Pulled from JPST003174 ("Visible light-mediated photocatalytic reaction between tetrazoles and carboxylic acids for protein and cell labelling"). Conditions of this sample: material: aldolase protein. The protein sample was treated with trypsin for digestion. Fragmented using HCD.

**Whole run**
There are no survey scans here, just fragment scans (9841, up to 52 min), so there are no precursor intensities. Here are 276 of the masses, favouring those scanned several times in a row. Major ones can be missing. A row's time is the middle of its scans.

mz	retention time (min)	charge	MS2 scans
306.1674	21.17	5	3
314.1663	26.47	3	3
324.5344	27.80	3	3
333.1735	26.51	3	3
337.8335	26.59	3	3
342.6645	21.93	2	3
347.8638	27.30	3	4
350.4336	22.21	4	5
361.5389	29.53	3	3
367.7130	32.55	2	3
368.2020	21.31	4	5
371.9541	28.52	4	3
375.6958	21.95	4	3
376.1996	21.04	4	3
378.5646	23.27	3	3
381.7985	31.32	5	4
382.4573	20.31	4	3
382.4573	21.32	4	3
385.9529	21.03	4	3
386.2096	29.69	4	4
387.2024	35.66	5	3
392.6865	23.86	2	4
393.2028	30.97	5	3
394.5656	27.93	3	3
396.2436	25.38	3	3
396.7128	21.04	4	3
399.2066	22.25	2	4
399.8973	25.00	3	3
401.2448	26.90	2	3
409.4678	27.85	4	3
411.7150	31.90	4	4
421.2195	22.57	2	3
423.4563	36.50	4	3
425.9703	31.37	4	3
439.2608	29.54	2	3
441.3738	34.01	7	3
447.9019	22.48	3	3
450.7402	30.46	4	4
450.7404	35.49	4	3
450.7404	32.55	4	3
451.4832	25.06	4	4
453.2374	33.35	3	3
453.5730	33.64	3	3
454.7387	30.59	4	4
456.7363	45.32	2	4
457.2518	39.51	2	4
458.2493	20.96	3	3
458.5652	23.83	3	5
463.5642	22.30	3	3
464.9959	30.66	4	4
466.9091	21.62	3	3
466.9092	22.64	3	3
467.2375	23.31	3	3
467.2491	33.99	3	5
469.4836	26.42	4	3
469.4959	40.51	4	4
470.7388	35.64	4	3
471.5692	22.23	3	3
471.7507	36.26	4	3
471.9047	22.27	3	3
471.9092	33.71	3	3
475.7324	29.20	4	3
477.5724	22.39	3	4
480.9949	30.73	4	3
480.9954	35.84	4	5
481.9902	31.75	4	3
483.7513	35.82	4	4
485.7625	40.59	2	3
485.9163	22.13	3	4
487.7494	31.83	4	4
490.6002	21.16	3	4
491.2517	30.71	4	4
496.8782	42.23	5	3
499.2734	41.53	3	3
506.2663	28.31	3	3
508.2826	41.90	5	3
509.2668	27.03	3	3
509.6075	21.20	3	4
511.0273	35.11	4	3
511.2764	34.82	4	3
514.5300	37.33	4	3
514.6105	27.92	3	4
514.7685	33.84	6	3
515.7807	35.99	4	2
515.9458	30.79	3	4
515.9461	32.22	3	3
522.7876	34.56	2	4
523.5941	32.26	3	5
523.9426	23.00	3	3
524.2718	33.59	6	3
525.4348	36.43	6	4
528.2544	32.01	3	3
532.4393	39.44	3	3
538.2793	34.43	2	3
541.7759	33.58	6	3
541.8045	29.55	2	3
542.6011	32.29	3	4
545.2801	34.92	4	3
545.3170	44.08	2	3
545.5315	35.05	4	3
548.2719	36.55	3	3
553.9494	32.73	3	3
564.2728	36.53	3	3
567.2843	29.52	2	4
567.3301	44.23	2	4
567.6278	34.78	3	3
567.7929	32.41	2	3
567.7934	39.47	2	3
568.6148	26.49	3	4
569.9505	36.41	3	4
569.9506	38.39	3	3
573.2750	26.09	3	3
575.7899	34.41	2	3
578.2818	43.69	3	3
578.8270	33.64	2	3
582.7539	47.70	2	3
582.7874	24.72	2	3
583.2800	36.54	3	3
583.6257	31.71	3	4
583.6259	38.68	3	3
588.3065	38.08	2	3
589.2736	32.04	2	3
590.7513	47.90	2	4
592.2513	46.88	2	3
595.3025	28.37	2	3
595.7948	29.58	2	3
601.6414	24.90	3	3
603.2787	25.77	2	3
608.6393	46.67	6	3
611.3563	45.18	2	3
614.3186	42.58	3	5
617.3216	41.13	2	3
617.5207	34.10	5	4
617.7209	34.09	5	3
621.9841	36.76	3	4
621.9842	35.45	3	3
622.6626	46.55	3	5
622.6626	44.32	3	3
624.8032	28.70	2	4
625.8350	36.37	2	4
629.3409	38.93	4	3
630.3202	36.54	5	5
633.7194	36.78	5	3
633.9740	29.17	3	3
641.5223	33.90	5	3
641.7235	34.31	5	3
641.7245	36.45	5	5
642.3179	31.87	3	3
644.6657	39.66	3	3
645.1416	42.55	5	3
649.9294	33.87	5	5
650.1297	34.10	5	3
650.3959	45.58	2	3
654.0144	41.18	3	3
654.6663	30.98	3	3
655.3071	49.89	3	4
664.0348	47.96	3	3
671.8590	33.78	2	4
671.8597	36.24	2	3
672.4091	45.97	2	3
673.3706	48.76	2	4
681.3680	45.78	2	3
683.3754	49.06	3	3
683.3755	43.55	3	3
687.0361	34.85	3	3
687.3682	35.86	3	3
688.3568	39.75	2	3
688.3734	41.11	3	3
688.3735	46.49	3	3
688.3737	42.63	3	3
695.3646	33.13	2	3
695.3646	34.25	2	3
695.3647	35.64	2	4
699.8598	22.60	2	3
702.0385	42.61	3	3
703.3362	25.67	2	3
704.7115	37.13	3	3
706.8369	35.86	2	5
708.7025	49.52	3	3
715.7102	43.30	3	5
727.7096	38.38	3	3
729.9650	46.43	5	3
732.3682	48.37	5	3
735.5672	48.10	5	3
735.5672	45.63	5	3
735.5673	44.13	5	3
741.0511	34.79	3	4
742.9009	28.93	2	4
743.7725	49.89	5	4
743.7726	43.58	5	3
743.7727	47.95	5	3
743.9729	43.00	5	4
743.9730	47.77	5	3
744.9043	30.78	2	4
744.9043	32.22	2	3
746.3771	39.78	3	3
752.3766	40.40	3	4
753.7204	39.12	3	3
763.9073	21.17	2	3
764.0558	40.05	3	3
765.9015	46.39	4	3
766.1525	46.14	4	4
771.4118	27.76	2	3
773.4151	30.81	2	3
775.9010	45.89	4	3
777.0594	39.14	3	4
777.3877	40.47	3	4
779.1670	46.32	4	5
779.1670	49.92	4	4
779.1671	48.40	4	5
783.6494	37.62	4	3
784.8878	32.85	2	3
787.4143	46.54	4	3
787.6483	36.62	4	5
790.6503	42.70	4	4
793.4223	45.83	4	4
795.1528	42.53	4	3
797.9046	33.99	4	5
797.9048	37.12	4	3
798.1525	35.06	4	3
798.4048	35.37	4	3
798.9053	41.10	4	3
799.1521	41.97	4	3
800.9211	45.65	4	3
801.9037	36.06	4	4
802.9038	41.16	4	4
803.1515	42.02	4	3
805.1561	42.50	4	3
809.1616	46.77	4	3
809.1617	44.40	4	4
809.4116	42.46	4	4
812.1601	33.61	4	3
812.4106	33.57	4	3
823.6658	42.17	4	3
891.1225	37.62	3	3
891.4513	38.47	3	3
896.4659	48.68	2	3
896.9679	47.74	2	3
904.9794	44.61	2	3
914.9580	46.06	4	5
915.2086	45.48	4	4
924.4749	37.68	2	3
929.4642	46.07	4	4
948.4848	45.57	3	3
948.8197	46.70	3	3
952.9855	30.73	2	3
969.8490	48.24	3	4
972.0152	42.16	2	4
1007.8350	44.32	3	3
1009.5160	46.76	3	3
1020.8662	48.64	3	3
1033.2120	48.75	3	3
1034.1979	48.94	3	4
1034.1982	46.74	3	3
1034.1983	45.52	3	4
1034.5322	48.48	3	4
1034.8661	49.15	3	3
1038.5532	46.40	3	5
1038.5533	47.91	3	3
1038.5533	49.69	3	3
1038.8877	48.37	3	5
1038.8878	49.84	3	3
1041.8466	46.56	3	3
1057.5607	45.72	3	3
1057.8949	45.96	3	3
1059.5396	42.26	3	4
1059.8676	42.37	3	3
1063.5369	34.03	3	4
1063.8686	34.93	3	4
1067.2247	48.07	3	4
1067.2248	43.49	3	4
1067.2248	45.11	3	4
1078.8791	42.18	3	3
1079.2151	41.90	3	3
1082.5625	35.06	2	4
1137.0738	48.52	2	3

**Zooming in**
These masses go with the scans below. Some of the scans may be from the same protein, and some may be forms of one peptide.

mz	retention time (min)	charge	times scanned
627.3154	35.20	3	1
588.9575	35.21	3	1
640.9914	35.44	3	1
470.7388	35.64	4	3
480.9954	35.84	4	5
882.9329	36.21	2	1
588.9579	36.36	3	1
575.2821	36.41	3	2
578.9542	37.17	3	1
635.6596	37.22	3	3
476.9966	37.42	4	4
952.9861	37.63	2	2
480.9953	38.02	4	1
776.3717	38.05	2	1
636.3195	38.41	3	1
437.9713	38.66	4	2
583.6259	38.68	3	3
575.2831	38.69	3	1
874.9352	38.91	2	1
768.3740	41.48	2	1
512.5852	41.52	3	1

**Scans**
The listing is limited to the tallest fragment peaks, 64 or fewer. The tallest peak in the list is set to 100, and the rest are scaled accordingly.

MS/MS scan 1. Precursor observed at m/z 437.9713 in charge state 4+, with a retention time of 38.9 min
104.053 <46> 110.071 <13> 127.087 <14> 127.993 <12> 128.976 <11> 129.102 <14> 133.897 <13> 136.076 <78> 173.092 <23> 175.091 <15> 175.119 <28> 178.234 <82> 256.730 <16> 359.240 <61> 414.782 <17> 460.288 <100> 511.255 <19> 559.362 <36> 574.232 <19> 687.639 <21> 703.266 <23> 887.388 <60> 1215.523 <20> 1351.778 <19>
Best match: [+57.0215]-YSHEEIAMATVTALR, probability 30% or YSH[+57.0215]EEIAMATVTALR, probability 25% or YSHE[+57.0215]EIAMATVTALR, probability 10%
Same sequence; the site is what is uncertain.
From: Fructose-bisphosphate aldolase A (ALDOA, P00883), if the peptide is right
Explained peaks (first sequence): y4 at 460.29 | imm(Y) at 136.08 | y3 at 359.24 | b7 at 887.39 | imm(M) at 104.05 | y5 at 559.36 | y1 at 175.12 | b5 at 703.27 | int. AT at 173.09 | b4 at 574.23 | imm(H) at 110.07

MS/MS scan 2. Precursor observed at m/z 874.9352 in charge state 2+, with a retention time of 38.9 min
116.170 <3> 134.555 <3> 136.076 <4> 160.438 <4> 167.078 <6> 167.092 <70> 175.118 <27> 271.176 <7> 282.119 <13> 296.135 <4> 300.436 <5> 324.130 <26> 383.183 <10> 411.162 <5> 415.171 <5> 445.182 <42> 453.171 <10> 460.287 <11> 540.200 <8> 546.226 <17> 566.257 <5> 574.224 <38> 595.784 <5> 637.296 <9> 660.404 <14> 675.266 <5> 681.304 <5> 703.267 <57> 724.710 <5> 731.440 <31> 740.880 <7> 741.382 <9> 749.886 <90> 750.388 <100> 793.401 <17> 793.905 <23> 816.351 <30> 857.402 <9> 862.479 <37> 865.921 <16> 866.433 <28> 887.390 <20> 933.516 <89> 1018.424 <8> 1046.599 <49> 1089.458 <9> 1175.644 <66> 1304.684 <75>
Best match: unassigned

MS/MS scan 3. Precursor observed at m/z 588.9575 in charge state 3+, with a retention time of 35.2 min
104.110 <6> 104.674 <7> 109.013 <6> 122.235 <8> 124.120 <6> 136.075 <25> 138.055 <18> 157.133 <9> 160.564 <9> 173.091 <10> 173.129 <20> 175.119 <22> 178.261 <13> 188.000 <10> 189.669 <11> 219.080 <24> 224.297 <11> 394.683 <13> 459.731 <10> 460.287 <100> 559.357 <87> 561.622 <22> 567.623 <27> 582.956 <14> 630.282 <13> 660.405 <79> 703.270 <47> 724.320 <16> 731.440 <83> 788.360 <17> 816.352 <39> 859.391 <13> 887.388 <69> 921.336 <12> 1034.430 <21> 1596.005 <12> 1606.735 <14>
Best match: [+57.0215]-YSHEEIAM[+15.9949]ATVTALR, probability 25% or YSH[+57.0215]EEIAM[+15.9949]ATVTALR, probability 25% or YSHEE[+57.0215]IAM[+15.9949]ATVTALR, probability 10% or YSHE[+57.0215]EIAM[+15.9949]ATVTALR, probability 10%
Same sequence; the site is what is uncertain.
From: Fructose-bisphosphate aldolase A (ALDOA, P00883), if the peptide is right
Explained peaks (first sequence): y4 at 460.29 | y5 at 559.36 | y7 at 731.44 | y6 at 660.41 | b7 at 887.39 | b5 at 703.27 | b6 at 816.35 | parent-CH4SO^3 at 567.62 | imm(Y) at 136.08 | int. AM[+15.9949] at 219.08 | y1 at 175.12 | b8 at 1034.43 | a6 at 788.36 | parent-H2O^3 at 582.96 | a7 at 859.39 | int. AT at 173.09

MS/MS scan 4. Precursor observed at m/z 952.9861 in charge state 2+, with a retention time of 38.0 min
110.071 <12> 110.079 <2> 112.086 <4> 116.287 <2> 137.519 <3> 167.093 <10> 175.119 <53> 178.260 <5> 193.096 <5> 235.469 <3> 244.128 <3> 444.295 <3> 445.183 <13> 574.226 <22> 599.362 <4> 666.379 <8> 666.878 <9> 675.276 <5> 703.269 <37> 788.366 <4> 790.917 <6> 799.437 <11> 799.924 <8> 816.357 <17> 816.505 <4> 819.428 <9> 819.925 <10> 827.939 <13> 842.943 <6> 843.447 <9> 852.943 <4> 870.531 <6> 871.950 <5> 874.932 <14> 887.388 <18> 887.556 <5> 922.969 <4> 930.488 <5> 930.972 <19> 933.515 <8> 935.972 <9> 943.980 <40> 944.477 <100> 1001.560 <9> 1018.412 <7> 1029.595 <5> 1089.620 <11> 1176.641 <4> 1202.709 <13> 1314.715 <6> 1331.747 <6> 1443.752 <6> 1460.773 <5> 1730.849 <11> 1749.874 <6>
Best match: [+57.0215]-YSHEEIAMATVTALRR, probability 80% or YSH[+57.0215]EEIAMATVTALRR, probability 10%
Same sequence; the site is what is uncertain.
From: Fructose-bisphosphate aldolase A (ALDOA, P00883)
Explained peaks (first sequence): parent-NH3^2 at 944.48 | y1 at 175.12 | parent-H2O^2 at 943.98 | b5 at 703.27 | b4 at 574.23 | b7 at 887.39 | b6 at 816.36 | y11 at 1202.71 | b3 at 445.18 | imm(H) at 110.07 | b15 at 1730.85 | y14^2 at 799.44 | y10 at 1089.62 | y15^2 iso1 at 843.45 | y9-NH3 at 1001.56 | y12^2 iso1 at 666.88 | y12^2 at 666.38 | y12-NH3 at 1314.72 | y12 at 1331.75 | y13-NH3 at 1443.75 | y14-NH3^2 at 790.92 | y15^2 at 842.94 | a5 at 675.28 | a1 at 193.10 | y13 at 1460.77 | y5-NH3 at 599.36 | imm(R-NH3) at 112.09 | y7 at 816.51

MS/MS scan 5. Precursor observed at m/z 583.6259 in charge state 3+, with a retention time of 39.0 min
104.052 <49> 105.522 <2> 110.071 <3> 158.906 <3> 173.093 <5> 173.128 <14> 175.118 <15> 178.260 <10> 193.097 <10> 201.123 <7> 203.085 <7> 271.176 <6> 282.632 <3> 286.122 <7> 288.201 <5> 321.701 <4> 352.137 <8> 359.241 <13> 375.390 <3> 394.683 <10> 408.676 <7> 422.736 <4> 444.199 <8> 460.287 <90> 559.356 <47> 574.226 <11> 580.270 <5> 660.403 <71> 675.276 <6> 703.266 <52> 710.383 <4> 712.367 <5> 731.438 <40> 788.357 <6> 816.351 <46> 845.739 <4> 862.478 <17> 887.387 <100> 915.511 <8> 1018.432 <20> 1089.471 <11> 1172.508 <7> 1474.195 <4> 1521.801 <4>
Best match: YSH[+57.0215]EEIAMATVTALR, probability 35% or YSHE[+57.0215]EIAMATVTALR, probability 15% or [+57.0215]-YSHEEIAMATVTALR, probability 15%
Same sequence; the site is what is uncertain.
From: Fructose-bisphosphate aldolase A (ALDOA, P00883), if the peptide is right
Explained peaks (first sequence): b7 at 887.39 | y4 at 460.29 | y6 at 660.40 | b5 at 703.27 | imm(M) at 104.05 | y5 at 559.36 | b6 at 816.35 | y7 at 731.44 | b8 at 1018.43 | y8 at 862.48 | y1 at 175.12 | int. TV-CO at 173.13 | y3 at 359.24 | b9 at 1089.47 | b4 at 574.23 | b7^2 at 444.20 | y9-H2O at 915.51 | b5^2 at 352.14 | int. TV at 201.12 | b10-H2O at 1172.51 | b6^2 at 408.68 | int. AM at 203.09 | y2-NH3 at 271.18 | a5 at 675.28 | a6 at 788.36 | int. AT at 173.09 | y2 at 288.20 | y8-H2O^2 at 422.74 | y6-H2O^2 at 321.70 | imm(H) at 110.07

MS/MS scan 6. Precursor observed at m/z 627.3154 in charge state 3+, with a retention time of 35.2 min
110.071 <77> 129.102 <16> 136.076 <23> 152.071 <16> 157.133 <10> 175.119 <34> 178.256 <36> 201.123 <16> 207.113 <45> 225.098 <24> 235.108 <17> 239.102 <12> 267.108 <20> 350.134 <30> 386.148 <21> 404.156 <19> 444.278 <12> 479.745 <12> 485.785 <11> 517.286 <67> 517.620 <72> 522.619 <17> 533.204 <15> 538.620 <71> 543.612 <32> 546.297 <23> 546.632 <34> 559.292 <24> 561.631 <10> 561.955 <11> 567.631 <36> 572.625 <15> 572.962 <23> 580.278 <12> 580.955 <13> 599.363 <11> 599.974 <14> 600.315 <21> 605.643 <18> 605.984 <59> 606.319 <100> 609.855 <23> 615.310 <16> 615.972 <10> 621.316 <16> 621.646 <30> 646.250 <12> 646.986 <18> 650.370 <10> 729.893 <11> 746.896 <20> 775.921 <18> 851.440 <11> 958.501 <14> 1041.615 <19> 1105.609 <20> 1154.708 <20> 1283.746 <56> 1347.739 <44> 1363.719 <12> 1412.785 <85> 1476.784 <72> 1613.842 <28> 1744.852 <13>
Best match: YSH[+15.9949]EEIAM[+15.9949]ATVTALRR, probability 40%
From: Fructose-bisphosphate aldolase A (ALDOA, P00883), if the peptide is right
Explained peaks: parent-CH4SO^3 iso1 at 606.32 | y13-CH4SO at 1412.79 | imm(H) at 110.07 | y13 at 1476.78 | parent-CH4SO^3 at 605.98 | y12-CH4SO at 1283.75 | y12 at 1347.74 | y1 at 175.12 | parent-NH3^3 at 621.65 | y15^3 at 572.96 | imm(Y) at 136.08 | y11^2 at 609.86 | b3-H2O at 386.15 | b4^2 at 267.11 | y10 at 1105.61 | y11-CH4SO at 1154.71 | y10-CH4SO at 1041.62 | b3 at 404.16 | parent-H2O^3 at 621.32 | b4 at 533.20 | y8^2 at 444.28 | y5-NH3 at 599.36 | y13-H2O^2 at 729.89

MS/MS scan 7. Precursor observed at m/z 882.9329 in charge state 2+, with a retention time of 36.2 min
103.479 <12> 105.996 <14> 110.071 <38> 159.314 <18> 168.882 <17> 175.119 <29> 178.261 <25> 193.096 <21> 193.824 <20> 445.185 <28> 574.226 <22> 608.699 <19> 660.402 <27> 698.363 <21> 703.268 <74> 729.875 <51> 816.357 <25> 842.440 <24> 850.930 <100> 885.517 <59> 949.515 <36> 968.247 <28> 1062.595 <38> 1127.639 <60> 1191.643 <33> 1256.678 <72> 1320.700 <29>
Best match: YSH[+57.0215]EEIAM[+15.9949]ATVTALR, probability 20% or [+57.0215]-YSHEEIAM[+15.9949]ATVTALR, probability 15%
Same sequence; the site is what is uncertain.
From: Fructose-bisphosphate aldolase A (ALDOA, P00883), if the peptide is right
Explained peaks (first sequence): parent-CH4SO^2 at 850.93 | b5 at 703.27 | y12-CH4SO at 1256.68 | y11-CH4SO at 1127.64 | y9-CH4SO at 885.52 | y10 at 1062.60 | imm(H) at 110.07 | y9 at 949.52 | y11 at 1191.64 | y1 at 175.12 | y12 at 1320.70 | b3 at 445.19 | y6 at 660.40 | b6 at 816.36 | b4 at 574.23

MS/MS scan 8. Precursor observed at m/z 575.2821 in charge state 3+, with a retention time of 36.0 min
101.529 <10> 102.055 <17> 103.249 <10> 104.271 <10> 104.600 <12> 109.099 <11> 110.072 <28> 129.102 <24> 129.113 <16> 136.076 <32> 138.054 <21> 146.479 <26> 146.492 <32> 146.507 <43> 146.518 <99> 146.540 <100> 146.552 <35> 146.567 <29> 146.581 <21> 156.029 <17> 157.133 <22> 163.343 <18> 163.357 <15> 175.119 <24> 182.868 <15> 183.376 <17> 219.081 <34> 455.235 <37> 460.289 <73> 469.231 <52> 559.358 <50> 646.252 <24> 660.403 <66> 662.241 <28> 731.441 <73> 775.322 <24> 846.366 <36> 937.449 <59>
Best match: YSH[+15.9949]EEIAM[+15.9949]ATVTALR, probability 70%
From: Fructose-bisphosphate aldolase A (ALDOA, P00883), if the peptide is right
Explained peaks: y4 at 460.29 | y7 at 731.44 | y6 at 660.40 | y5 at 559.36 | b7 at 846.37 | imm(Y) at 136.08 | imm(H) at 110.07 | b5 at 662.24 | b6 at 775.32 | y1 at 175.12 | imm(E) at 102.06 | imm(R) at 129.11

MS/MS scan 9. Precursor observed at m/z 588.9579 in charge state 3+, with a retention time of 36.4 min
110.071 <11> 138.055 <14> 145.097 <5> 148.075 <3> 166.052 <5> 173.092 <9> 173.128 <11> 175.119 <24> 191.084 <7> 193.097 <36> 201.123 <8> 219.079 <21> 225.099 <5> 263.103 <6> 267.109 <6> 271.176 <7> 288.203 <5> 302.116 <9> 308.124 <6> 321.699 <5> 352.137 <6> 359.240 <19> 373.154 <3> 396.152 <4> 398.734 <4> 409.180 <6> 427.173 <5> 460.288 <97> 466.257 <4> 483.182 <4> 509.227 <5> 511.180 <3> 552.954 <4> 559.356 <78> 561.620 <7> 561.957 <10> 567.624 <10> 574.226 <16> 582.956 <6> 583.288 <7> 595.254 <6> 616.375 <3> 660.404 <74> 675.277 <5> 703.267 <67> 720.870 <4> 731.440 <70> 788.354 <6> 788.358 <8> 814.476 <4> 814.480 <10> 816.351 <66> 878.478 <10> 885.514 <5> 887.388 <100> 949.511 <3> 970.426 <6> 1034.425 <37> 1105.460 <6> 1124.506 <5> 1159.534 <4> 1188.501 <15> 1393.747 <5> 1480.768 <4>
Best match: [+57.0215]-YSHEEIAM[+15.9949]ATVTALR, probability 65% or YSH[+57.0215]EEIAM[+15.9949]ATVTALR, probability 5%
Same sequence; the site is what is uncertain.
From: Fructose-bisphosphate aldolase A (ALDOA, P00883), if the peptide is right
Explained peaks (first sequence): b7 at 887.39 | y4 at 460.29 | y5 at 559.36 | y6 at 660.40 | y7 at 731.44 | b5 at 703.27 | b6 at 816.35 | b8 at 1034.43 | a1 at 193.10 | y1 at 175.12 | int. AM[+15.9949] at 219.08 | y3 at 359.24 | b4 at 574.23 | b10-H2O at 1188.50 | imm(H) at 110.07 | int. TV-CO at 173.13 | y8 at 878.48 | parent-CH4SO^3 at 567.62 | int. AT at 173.09 | int. TV at 201.12 | a6 at 788.36 | int. AM[+15.9949]-CO at 191.08 | y2-NH3 at 271.18 | parent-H2O^3 iso1 at 583.29 | b9 at 1105.46 | b2 at 308.12 | b5^2 at 352.14 | int. HE at 267.11 | parent-H2O^3 at 582.96 | b8-CH4SO at 970.43 | int. AT-CO at 145.10 | b3-H2O at 427.17 | y6-H2O^2 at 321.70 | y2 at 288.20 | y13-CH4SO at 1393.75 | int. SH at 225.10 | a5 at 675.28 | y9-CH4SO at 885.51 | int. SHEE at 483.18 | y9-H2O^2 at 466.26 | y8-CH4SO at 814.48 | y14-CH4SO at 1480.77 | int. HEE at 396.15 | y9 at 949.51

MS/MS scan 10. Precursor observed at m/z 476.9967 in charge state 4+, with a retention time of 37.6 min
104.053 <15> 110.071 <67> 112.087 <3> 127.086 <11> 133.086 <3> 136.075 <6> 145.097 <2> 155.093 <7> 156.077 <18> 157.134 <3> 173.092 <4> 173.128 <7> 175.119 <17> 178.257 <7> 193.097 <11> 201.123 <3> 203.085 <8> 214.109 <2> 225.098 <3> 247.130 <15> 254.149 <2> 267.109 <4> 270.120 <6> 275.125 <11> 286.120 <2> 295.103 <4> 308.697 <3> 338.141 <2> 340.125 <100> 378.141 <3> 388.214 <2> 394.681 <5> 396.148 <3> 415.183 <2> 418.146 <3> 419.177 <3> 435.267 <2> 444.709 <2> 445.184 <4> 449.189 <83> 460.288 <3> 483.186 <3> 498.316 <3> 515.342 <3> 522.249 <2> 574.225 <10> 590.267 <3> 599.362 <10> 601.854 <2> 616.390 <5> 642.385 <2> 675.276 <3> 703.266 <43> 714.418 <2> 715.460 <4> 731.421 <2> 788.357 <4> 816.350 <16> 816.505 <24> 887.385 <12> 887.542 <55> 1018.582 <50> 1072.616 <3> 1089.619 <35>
Best match: [+57.0215]-YSHEEIAMATVTALRR, probability 60% or YSH[+57.0215]EEIAMATVTALRR, probability 15%
Same sequence; the site is what is uncertain.
From: Fructose-bisphosphate aldolase A (ALDOA, P00883), if the peptide is right
Explained peaks (first sequence): imm(H) at 110.07 | y8 at 887.54 | y9 at 1018.58 | b5 at 703.27 | y10 at 1089.62 | y7 at 816.51 | y1 at 175.12 | b6 at 816.35 | imm(M) at 104.05 | b7 at 887.39 | a1 at 193.10 | b4 at 574.23 | y5-NH3 at 599.36 | int. AM at 203.09 | int. TV-CO at 173.13 | imm(Y) at 136.08 | y5 at 616.39 | a6 at 788.36 | b3 at 445.18 | y6 at 715.46 | int. HE at 267.11 | int. AT at 173.09 | a5 at 675.28 | int. SH at 225.10 | imm(R-NH3) at 112.09 | y4-NH3 at 498.32 | int. SHEE at 483.19 | int. HEE-H2O at 378.14 | int. TV at 201.12 | int. HEE at 396.15 | y5^2 at 308.70 | y4 at 515.34 | y11^2 at 601.85 | y8-H2O^2 at 435.27 | int. AT-CO at 145.10

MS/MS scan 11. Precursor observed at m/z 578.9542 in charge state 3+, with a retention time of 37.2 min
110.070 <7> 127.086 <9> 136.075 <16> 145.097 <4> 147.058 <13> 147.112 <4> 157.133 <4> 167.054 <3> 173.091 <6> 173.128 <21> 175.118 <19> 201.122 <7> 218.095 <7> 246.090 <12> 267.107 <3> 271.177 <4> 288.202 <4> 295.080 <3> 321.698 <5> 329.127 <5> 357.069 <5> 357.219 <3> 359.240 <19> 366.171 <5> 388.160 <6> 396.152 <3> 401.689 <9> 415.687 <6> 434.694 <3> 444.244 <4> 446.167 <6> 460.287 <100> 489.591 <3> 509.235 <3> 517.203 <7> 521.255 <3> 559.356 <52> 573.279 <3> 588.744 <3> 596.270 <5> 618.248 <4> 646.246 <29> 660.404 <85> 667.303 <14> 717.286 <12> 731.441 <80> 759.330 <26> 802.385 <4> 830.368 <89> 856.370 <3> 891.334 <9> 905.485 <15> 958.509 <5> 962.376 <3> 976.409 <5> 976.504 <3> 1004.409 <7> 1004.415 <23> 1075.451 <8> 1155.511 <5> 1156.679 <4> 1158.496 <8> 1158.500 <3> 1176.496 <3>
Best match: not identified

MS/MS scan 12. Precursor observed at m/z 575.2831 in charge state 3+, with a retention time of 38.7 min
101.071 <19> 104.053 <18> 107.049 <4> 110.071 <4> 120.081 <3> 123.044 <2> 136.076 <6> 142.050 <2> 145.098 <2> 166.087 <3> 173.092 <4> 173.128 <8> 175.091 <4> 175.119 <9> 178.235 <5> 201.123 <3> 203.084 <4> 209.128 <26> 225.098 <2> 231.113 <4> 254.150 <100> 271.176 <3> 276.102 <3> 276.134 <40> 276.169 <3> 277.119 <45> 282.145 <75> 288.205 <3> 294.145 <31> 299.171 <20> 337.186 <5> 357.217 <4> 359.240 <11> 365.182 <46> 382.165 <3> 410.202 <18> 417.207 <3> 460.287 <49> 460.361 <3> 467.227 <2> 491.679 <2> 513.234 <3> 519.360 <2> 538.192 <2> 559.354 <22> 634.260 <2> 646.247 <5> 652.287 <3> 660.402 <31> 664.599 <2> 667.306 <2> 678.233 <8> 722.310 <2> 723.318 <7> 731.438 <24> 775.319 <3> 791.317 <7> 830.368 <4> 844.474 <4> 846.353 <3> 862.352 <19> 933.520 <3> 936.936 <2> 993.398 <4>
Best match: YSH[+15.9949]EEIAM[+15.9949]ATVTALR, probability 30%
From: Fructose-bisphosphate aldolase A (ALDOA, P00883), if the peptide is right
Explained peaks: y4 at 460.29 | y6 at 660.40 | y7 at 731.44 | y5 at 559.35 | imm(M) at 104.05 | y3 at 359.24 | y1 at 175.12 | imm(Y) at 136.08 | b8 at 993.40 | imm(H) at 110.07 | y7-H2O^2 at 357.22 | y2-NH3 at 271.18 | b6 at 775.32 | y2 at 288.21 | b7 at 846.35

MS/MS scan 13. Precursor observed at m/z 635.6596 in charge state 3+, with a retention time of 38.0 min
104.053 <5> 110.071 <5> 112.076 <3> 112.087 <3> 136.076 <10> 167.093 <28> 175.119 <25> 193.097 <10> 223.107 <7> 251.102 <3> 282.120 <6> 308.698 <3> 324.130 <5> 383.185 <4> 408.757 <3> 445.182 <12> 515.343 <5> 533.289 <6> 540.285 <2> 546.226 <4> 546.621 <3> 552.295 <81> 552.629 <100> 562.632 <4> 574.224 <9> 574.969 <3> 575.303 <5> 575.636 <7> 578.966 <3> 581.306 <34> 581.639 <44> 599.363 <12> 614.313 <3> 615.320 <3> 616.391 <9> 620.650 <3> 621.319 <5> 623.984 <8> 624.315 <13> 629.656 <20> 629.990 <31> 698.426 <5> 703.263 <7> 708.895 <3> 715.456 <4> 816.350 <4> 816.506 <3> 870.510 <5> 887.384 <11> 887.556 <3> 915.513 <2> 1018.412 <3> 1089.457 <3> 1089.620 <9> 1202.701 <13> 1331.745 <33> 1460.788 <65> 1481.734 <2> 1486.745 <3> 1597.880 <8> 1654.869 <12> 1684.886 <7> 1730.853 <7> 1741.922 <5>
Best match: YSH[+57.0215]EEIAMATVTALRR, probability 60% or [+57.0215]-YSHEEIAMATVTALRR, probability 10%
Same sequence; the site is what is uncertain.
From: Fructose-bisphosphate aldolase A (ALDOA, P00883), if the peptide is right
Explained peaks (first sequence): y14^3 iso1 at 552.63 | y14^3 at 552.30 | y13 at 1460.79 | y15^3 iso1 at 581.64 | y15^3 at 581.31 | y12 at 1331.75 | parent-NH3^3 at 629.99 | y1 at 175.12 | parent-H2O^3 at 629.66 | y11 at 1202.70 | b3 at 445.18 | y14 at 1654.87 | y5-NH3 at 599.36 | b7 at 887.38 | imm(Y) at 136.08 | y5 at 616.39 | y10 at 1089.62 | b4 at 574.22 | b15 at 1730.85 | b5 at 703.26 | a2 at 223.11 | int. SH[+57.0215] at 282.12 | imm(H) at 110.07 | y4 at 515.34 | int. H[+57.0215]E at 324.13 | y8-NH3 at 870.51 | y6-NH3 at 698.43 | imm(M) at 104.05 | b6 at 816.35 | y6 at 715.46 | y5^2 at 308.70 | b9 at 1089.46 | imm(R-NH3) at 112.09 | b2 at 251.10 | y7 at 816.51 | y7^2 at 408.76

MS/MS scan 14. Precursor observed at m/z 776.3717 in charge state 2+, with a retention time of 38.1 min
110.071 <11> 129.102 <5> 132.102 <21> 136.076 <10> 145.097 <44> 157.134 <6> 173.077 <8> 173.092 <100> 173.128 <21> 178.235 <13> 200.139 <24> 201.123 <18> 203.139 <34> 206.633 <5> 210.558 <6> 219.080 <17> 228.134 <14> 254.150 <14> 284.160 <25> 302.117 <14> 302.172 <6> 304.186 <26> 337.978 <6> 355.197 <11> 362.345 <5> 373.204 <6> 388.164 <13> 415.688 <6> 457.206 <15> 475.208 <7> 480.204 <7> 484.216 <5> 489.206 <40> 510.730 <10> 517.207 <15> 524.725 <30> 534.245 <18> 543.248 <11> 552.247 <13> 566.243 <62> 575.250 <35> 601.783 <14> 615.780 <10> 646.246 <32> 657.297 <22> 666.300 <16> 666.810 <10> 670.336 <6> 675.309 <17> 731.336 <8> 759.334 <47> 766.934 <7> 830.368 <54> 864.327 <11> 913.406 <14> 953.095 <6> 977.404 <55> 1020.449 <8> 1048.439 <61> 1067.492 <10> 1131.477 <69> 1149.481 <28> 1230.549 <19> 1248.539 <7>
Best match: YSHEEIAM[+15.9949]ATVTAL, probability 99%
From: Fructose-bisphosphate aldolase A (ALDOA, P00883)
Explained peaks: int. AT at 173.09 | b10-H2O at 1131.48 | b10-H2O^2 at 566.24 | b9 at 1048.44 | b8 at 977.40 | b7 at 830.37 | b6 at 759.33 | int. AT-CO at 145.10 | b8^2 at 489.21 | b10^2 at 575.25 | y2 at 203.14 | b5 at 646.25 | b9^2 at 524.73 | b10 at 1149.48 | y3 at 304.19 | int. TVT-H2O at 284.16 | y1 at 132.10 | int. TV-CO at 173.13 | b11-H2O at 1230.55 | int. TV at 201.12 | b12^2 at 675.31 | int. AM[+15.9949] at 219.08 | b12-H2O^2 at 666.30 | b4 at 517.21 | b8-CH4SO at 913.41 | b3 at 388.16 | imm(H) at 110.07 | imm(Y) at 136.08 | b11-H2O^2 at 615.78 | a6 at 731.34 | a9 at 1020.45 | b8-H2O^2 at 480.20 | int. TVT at 302.17 | b7^2 at 415.69

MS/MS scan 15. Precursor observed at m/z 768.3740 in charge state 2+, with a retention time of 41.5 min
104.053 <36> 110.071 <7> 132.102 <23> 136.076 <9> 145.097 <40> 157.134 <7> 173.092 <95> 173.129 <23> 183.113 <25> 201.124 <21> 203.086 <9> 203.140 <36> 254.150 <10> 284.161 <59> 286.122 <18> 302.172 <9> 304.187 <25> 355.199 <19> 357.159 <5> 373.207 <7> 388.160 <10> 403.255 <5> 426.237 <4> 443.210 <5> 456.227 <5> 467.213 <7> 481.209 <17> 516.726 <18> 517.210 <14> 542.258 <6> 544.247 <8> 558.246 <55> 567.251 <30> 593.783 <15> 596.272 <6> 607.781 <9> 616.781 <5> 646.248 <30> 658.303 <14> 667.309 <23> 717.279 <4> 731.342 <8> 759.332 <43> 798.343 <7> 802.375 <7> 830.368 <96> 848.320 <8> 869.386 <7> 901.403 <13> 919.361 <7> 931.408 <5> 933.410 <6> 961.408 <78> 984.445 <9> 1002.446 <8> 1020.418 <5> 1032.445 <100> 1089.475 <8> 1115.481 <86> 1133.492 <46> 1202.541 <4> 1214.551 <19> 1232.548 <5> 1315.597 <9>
Against scan 14, the neutral mass is about 16.00 Da lighter. The peaks in common include scan 14's b3, b4, b5, b6, b7, y1, y2 and y3. Moved by the same mass, divided by the ion's charge: that scan's b8 to 961.41, b8^2 to 481.21, b9 to 1032.45, b9^2 to 516.73, b10 to 1133.49.
Best match: YSHEEIAMATVTAL, probability 99%
From: Fructose-bisphosphate aldolase A (ALDOA, P00883)
Explained peaks: b9 at 1032.45 | b7 at 830.37 | int. AT at 173.09 | b10-H2O at 1115.48 | b8 at 961.41 | int. TVT-H2O at 284.16 | b10-H2O^2 at 558.25 | b10 at 1133.49 | b6 at 759.33 | int. AT-CO at 145.10 | y2 at 203.14 | imm(M) at 104.05 | b5 at 646.25 | b10^2 at 567.25 | y3 at 304.19 | int. TV-H2O at 183.11 | b12^2 at 667.31 | int. TV-CO at 173.13 | y1 at 132.10 | int. TV at 201.12 | b11-H2O at 1214.55 | b9^2 at 516.73 | b8^2 at 481.21 | b12-H2O^2 at 658.30 | b4 at 517.21 | b3 at 388.16 | int. TVT at 302.17 | b11-H2O^2 at 607.78 | int. AM at 203.09 | b12-H2O at 1315.60 | imm(Y) at 136.08 | int. ATVT at 373.21 | a7 at 802.38 | imm(H) at 110.07 | a8 at 933.41 | b11^2 at 616.78 | y4 at 403.26

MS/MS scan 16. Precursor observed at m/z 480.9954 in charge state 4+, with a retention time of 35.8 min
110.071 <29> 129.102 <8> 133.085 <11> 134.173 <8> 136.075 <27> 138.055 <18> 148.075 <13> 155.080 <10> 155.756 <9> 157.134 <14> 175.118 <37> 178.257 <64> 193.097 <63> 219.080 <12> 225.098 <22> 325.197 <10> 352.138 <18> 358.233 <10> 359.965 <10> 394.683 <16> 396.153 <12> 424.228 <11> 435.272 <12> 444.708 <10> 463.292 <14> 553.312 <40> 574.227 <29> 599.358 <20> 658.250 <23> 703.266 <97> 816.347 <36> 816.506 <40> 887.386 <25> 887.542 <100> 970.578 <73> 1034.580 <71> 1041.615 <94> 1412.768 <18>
Best match: [+57.0215]-YSHEEIAM[+15.9949]ATVTALRR, probability 40% or YSH[+57.0215]EEIAM[+15.9949]ATVTALRR, probability 20% or YSHE[+57.0215]EIAM[+15.9949]ATVTALRR, probability 10%
Same sequence; the site is what is uncertain.
From: Fructose-bisphosphate aldolase A (ALDOA, P00883), if the peptide is right
Explained peaks (first sequence): y8 at 887.54 | b5 at 703.27 | y10-CH4SO at 1041.62 | y9-CH4SO at 970.58 | y9 at 1034.58 | a1 at 193.10 | y10^2 at 553.31 | y7 at 816.51 | y1 at 175.12 | b6 at 816.35 | imm(H) at 110.07 | b4 at 574.23 | imm(Y) at 136.08 | b7 at 887.39 | int. SH at 225.10 | y5-NH3 at 599.36 | b5^2 at 352.14 | int. HEE at 396.15 | int. AM[+15.9949] at 219.08 | y8-H2O^2 at 435.27 | y6^2 at 358.23

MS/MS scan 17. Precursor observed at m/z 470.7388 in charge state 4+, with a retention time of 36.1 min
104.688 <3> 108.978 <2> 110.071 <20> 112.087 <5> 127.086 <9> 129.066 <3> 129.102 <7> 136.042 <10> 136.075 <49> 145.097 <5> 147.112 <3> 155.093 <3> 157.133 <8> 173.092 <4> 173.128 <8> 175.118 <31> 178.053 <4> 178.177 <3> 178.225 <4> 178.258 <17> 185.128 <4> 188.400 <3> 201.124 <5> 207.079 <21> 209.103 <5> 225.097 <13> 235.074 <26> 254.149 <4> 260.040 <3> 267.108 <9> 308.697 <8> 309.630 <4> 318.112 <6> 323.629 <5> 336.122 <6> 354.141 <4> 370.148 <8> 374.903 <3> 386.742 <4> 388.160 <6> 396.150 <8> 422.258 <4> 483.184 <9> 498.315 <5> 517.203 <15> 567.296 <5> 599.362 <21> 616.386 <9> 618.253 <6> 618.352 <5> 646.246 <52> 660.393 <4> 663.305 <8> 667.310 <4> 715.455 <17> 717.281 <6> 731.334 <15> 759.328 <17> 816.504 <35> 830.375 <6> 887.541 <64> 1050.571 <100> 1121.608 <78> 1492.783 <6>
Against scan 15, the neutral mass is about 344.19 Da heavier. Recurring here: scan 15's b3, b4, b5, b6 and b7.
Best match: YSHEEIAM[+31.9898]ATVTALRR, probability 90%
From: Fructose-bisphosphate aldolase A (ALDOA, P00883)
Explained peaks: y9 at 1050.57 | y10 at 1121.61 | y8 at 887.54 | b5 at 646.25 | imm(Y) at 136.08 | y7 at 816.50 | y1 at 175.12 | int. AM[+31.9898] at 235.07 | int. AM[+31.9898]-CO at 207.08 | y5-NH3 at 599.36 | imm(H) at 110.07 | b6 at 759.33 | y6 at 715.46 | a6 at 731.33 | b4 at 517.20 | int. SH at 225.10 | y5 at 616.39 | int. HE at 267.11 | int. SHEE at 483.18 | int. IA-CO at 157.13 | int. HEE at 396.15 | int. TV-CO at 173.13 | b3-H2O at 370.15 | y5^2 at 308.70 | y13 at 1492.78 | b7 at 830.38 | int. M[+31.9898]AT-H2O at 318.11 | b3 at 388.16 | int. M[+31.9898]AT at 336.12 | a5 at 618.25 | imm(R-NH3) at 112.09 | b5^2 at 323.63 | y4-NH3 at 498.32 | int. AT-CO at 145.10 | int. TV at 201.12 | int. IA at 185.13 | int. SHE at 354.14 | int. AT at 173.09

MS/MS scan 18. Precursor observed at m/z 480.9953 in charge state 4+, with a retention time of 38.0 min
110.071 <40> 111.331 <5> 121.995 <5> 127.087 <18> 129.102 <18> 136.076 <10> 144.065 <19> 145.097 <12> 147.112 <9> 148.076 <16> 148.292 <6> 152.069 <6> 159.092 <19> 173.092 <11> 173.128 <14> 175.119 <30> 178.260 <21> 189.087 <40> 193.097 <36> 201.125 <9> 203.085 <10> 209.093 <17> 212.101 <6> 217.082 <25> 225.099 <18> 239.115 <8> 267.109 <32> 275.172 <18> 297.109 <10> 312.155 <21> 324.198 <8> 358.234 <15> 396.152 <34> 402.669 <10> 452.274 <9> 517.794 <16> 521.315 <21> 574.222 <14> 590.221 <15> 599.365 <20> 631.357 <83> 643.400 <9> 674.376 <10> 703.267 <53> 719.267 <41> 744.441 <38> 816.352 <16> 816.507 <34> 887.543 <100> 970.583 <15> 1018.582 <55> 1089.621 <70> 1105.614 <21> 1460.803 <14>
Best match: [+57.0215]-YSHEEIAM[+15.9949]ATVTALRR, probability 40% or YSH[+57.0215]EEIAM[+15.9949]ATVTALRR, probability 25% or YSHE[+57.0215]EIAM[+15.9949]ATVTALRR, probability 10%
Same sequence; the site is what is uncertain.
From: Fructose-bisphosphate aldolase A (ALDOA, P00883), if the peptide is right
Explained peaks (first sequence): y8 at 887.54 | b5 at 703.27 | imm(H) at 110.07 | a1 at 193.10 | int. HEE at 396.15 | y7 at 816.51 | y1 at 175.12 | y10 at 1105.61 | y5-NH3 at 599.37 | y9^2 at 517.79 | b6 at 816.35 | y6^2 at 358.23 | y9-CH4SO at 970.58 | b4 at 574.22 | imm(Y) at 136.08 | y12^2 at 674.38

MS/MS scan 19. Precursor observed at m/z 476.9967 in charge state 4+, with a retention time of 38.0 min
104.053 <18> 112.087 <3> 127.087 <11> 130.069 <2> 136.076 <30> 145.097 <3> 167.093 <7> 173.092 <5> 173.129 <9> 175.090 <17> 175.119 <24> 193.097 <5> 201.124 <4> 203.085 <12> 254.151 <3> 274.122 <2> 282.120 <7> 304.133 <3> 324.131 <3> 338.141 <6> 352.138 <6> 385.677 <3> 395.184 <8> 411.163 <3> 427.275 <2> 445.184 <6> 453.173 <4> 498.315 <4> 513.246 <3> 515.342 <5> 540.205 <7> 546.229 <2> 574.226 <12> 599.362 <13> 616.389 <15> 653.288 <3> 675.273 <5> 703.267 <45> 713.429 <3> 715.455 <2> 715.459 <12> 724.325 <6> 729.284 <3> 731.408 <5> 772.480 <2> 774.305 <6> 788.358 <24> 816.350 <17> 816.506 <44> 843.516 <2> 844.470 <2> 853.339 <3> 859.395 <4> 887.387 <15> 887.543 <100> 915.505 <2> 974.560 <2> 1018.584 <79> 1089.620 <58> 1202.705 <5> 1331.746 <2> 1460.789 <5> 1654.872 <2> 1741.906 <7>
Against scan 17, this peptide measures about 25.03 Da heavier. Shared peaks include scan 17's y1, y5, y6, y7 and y8.
Best match: [+57.0215]-YSHEEIAMATVTALRR, probability 70% or YSH[+57.0215]EEIAMATVTALRR, probability 20%
Same sequence; the site is what is uncertain.
From: Fructose-bisphosphate aldolase A (ALDOA, P00883)
Explained peaks (first sequence): y8 at 887.54 | y9 at 1018.58 | y10 at 1089.62 | b5 at 703.27 | y7 at 816.51 | imm(Y) at 136.08 | a6 at 788.36 | y1 at 175.12 | imm(M) at 104.05 | int. AM-CO at 175.09 | b6 at 816.35 | b7 at 887.39 | y5 at 616.39 | y5-NH3 at 599.36 | int. AM at 203.09 | y6 at 715.46 | b4 at 574.23 | int. TV-CO at 173.13 | b5^2 at 352.14 | b3 at 445.18 | a1 at 193.10 | y11 at 1202.71 | y13 at 1460.79 | a5 at 675.27 | int. AT at 173.09 | y4 at 515.34 | a7 at 859.40 | int. TV at 201.12 | y4-NH3 at 498.32 | int. AT-CO at 145.10 | imm(R-NH3) at 112.09 | int. MAT at 304.13 | y12 at 1331.75 | a4 at 546.23 | int. AMA at 274.12 | y3-NH3 at 427.28

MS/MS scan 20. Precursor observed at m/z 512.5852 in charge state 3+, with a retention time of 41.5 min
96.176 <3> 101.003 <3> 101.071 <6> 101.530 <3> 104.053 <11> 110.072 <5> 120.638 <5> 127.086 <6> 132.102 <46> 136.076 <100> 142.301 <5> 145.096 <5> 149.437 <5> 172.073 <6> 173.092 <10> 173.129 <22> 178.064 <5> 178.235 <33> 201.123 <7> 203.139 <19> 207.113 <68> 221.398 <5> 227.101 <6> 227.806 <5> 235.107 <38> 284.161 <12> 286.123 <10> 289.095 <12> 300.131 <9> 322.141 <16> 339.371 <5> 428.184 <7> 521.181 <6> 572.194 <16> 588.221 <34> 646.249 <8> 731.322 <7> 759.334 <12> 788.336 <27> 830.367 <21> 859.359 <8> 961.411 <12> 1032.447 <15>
Same neutral mass as scan 15, at another charge and at about the same time. Recurring here: scan 15's b5, b6, b7, b8, b9, y1 and y2.
Best match: YSHEEIAMATVTAL, probability 99%
From: Fructose-bisphosphate aldolase A (ALDOA, P00883)
Explained peaks: imm(Y) at 136.08 | y1 at 132.10 | b7 at 830.37 | y2 at 203.14 | b9 at 1032.45 | b8 at 961.41 | b6 at 759.33 | imm(M) at 104.05 | b5 at 646.25 | imm(H) at 110.07

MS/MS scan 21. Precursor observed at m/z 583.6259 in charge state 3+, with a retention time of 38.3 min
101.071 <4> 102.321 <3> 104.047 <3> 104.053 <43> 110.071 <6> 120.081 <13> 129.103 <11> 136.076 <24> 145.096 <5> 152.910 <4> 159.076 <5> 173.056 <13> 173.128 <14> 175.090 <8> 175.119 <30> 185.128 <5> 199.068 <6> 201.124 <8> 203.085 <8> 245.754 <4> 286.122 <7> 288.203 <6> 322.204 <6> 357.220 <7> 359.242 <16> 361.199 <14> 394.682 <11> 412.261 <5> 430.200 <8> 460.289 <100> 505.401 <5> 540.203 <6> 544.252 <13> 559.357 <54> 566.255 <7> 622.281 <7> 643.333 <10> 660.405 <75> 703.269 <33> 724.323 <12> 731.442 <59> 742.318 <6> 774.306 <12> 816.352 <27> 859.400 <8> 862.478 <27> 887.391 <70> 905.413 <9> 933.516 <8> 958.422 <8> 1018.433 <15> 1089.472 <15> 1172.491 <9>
Best match: YSH[+57.0215]EEIAMATVTALR, probability 30% or YSHEE[+57.0215]IAMATVTALR, probability 15% or YSHE[+57.0215]EIAMATVTALR, probability 15% or [+57.0215]-YSHEEIAMATVTALR, probability 10%
Same sequence; the site is what is uncertain.
From: Fructose-bisphosphate aldolase A (ALDOA, P00883), if the peptide is right
Explained peaks (first sequence): y4 at 460.29 | y6 at 660.41 | b7 at 887.39 | y7 at 731.44 | y5 at 559.36 | imm(M) at 104.05 | b5 at 703.27 | y1 at 175.12 | b6 at 816.35 | y8 at 862.48 | imm(Y) at 136.08 | y3 at 359.24 | b9 at 1089.47 | b8 at 1018.43 | int. TV-CO at 173.13 | int. AM-CO at 175.09 | int. AM at 203.09 | y9 at 933.52 | a7 at 859.40 | int. TV at 201.12 | int. H[+57.0215]EEI at 566.26 | y7-H2O^2 at 357.22 | int. SH[+57.0215]EE at 540.20 | y2 at 288.20 | imm(H) at 110.07 | int. IA at 185.13

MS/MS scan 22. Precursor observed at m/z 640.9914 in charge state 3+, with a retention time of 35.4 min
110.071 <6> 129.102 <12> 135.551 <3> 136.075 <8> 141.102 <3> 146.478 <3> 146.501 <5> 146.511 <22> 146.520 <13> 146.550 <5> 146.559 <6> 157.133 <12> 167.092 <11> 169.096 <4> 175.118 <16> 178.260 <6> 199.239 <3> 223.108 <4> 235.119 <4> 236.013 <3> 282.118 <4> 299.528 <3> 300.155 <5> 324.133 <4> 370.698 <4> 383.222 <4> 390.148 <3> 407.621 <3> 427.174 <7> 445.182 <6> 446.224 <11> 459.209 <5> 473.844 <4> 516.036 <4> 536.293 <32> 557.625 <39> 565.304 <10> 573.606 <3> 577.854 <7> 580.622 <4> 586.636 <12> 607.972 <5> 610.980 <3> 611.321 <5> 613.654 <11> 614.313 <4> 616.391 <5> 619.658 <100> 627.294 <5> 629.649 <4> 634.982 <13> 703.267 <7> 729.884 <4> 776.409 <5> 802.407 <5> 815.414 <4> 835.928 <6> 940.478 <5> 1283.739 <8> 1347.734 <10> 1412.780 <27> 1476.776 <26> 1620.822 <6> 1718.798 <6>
Best match: YSH[+57.0215]EEIAM[+15.9949]ATVTALRR, probability 35% or [+57.0215]-YSHEEIAM[+15.9949]ATVTALRR, probability 5%
Same sequence; the site is what is uncertain.
From: Fructose-bisphosphate aldolase A (ALDOA, P00883), if the peptide is right
Explained peaks (first sequence): parent-CH4SO^3 at 619.66 | y14^3 at 557.63 | y13-CH4SO at 1412.78 | y13 at 1476.78 | y1 at 175.12 | parent-H2O^3 at 634.98 | y15^3 at 586.64 | y12 at 1347.73 | y12-CH4SO at 1283.74 | imm(Y) at 136.08 | b5 at 703.27 | b3-H2O at 427.17 | imm(H) at 110.07 | y14^2 at 835.93 | b3 at 445.18 | y5 at 616.39 | y13-H2O^2 at 729.88 | a2 at 223.11

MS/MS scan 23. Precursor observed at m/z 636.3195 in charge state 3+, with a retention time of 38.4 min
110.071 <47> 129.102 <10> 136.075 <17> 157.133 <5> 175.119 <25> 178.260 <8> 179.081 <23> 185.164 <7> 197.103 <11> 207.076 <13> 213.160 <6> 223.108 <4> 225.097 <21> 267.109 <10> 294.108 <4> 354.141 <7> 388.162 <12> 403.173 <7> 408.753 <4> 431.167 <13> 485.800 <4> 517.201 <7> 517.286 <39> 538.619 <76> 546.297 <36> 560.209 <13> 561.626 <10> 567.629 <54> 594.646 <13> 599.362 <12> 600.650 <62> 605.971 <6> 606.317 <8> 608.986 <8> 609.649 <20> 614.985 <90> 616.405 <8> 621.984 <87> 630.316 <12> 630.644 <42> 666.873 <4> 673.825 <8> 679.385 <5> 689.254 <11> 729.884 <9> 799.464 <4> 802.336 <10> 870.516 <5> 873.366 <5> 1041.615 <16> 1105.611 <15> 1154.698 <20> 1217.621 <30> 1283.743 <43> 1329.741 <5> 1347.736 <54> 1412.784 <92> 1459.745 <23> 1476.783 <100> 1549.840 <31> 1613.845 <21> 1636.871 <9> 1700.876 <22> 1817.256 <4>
Best match: [+43.0058]-YSHEEIAM[+15.9949]ATVTALRR, probability 90%
From: Fructose-bisphosphate aldolase A (ALDOA, P00883)
Explained peaks: y13 at 1476.78 | y13-CH4SO at 1412.78 | parent-CH4SO^3 at 614.99 | y14^3 at 538.62 | y12 at 1347.74 | y15^3 at 567.63 | imm(H) at 110.07 | y12-CH4SO at 1283.74 | parent-NH3^3 at 630.64 | y14-CH4SO at 1549.84 | y1 at 175.12 | a1 at 179.08 | y13-NH3 at 1459.75 | y15 at 1700.88 | y14 at 1613.85 | y11-CH4SO at 1154.70 | imm(Y) at 136.08 | y10-CH4SO at 1041.62 | y10 at 1105.61 | b4 at 560.21 | b3 at 431.17 | b1 at 207.08 | y5-NH3 at 599.36 | parent-H2O^3 at 630.32 | b5 at 689.25 | b6 at 802.34 | y15-CH4SO at 1636.87 | y13-H2O^2 at 729.88 | int. SHE at 354.14 | a3 at 403.17 | b7 at 873.37 | y12-H2O at 1329.74 | y8-NH3 at 870.52 | b2 at 294.11 | y7^2 at 408.75

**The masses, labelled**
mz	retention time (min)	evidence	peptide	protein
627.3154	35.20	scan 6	YSH[+15.9949]EEIAM[+15.9949]ATVTALRR (only a guess)	ALDOA, if the peptide is right
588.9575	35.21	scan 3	[+57.0215]-YSHEEIAM[+15.9949]ATVTALR (only a guess)	ALDOA, if the peptide is right
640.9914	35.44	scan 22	YSH[+57.0215]EEIAM[+15.9949]ATVTALRR (only a guess)	ALDOA, if the peptide is right
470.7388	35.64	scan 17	YSHEEIAM[+31.9898]ATVTALRR	ALDOA
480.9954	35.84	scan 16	[+57.0215]-YSHEEIAM[+15.9949]ATVTALRR (only a guess)	ALDOA, if the peptide is right
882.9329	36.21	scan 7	YSH[+57.0215]EEIAM[+15.9949]ATVTALR (only a guess)	ALDOA, if the peptide is right
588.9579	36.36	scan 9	[+57.0215]-YSHEEIAM[+15.9949]ATVTALR (uncertain)	ALDOA, if the peptide is right
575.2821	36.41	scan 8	YSH[+15.9949]EEIAM[+15.9949]ATVTALR (uncertain)	ALDOA, if the peptide is right
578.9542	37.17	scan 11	no label	-
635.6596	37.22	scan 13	YSH[+57.0215]EEIAMATVTALRR (uncertain)	ALDOA, if the peptide is right
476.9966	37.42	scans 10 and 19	[+57.0215]-YSHEEIAMATVTALRR (site uncertain)	ALDOA
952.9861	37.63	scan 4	[+57.0215]-YSHEEIAMATVTALRR (site uncertain)	ALDOA
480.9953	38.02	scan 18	[+57.0215]-YSHEEIAM[+15.9949]ATVTALRR (only a guess)	ALDOA, if the peptide is right
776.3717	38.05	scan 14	YSHEEIAM[+15.9949]ATVTAL	ALDOA
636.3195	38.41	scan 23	[+43.0058]-YSHEEIAM[+15.9949]ATVTALRR	ALDOA
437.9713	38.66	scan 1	[+57.0215]-YSHEEIAMATVTALR (only a guess)	ALDOA, if the peptide is right
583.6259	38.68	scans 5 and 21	YSH[+57.0215]EEIAMATVTALR (only a guess)	ALDOA, if the peptide is right
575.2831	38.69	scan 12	YSH[+15.9949]EEIAM[+15.9949]ATVTALR (only a guess)	ALDOA, if the peptide is right
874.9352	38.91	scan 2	no label	-
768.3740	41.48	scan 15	YSHEEIAMATVTAL	ALDOA
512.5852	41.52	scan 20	YSHEEIAMATVTAL	ALDOA

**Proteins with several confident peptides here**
- Scans 4, 14, 15, 17, 19, 20 and 23: 2 peptides of Fructose-bisphosphate aldolase A (ALDOA, P00883). These scans cover residues 244-259 of its 364 residues. Scans 1, 3, 5, 6, 7, 8, 9, 10, 12, 13, 16, 18, 21 and 22 may belong here too.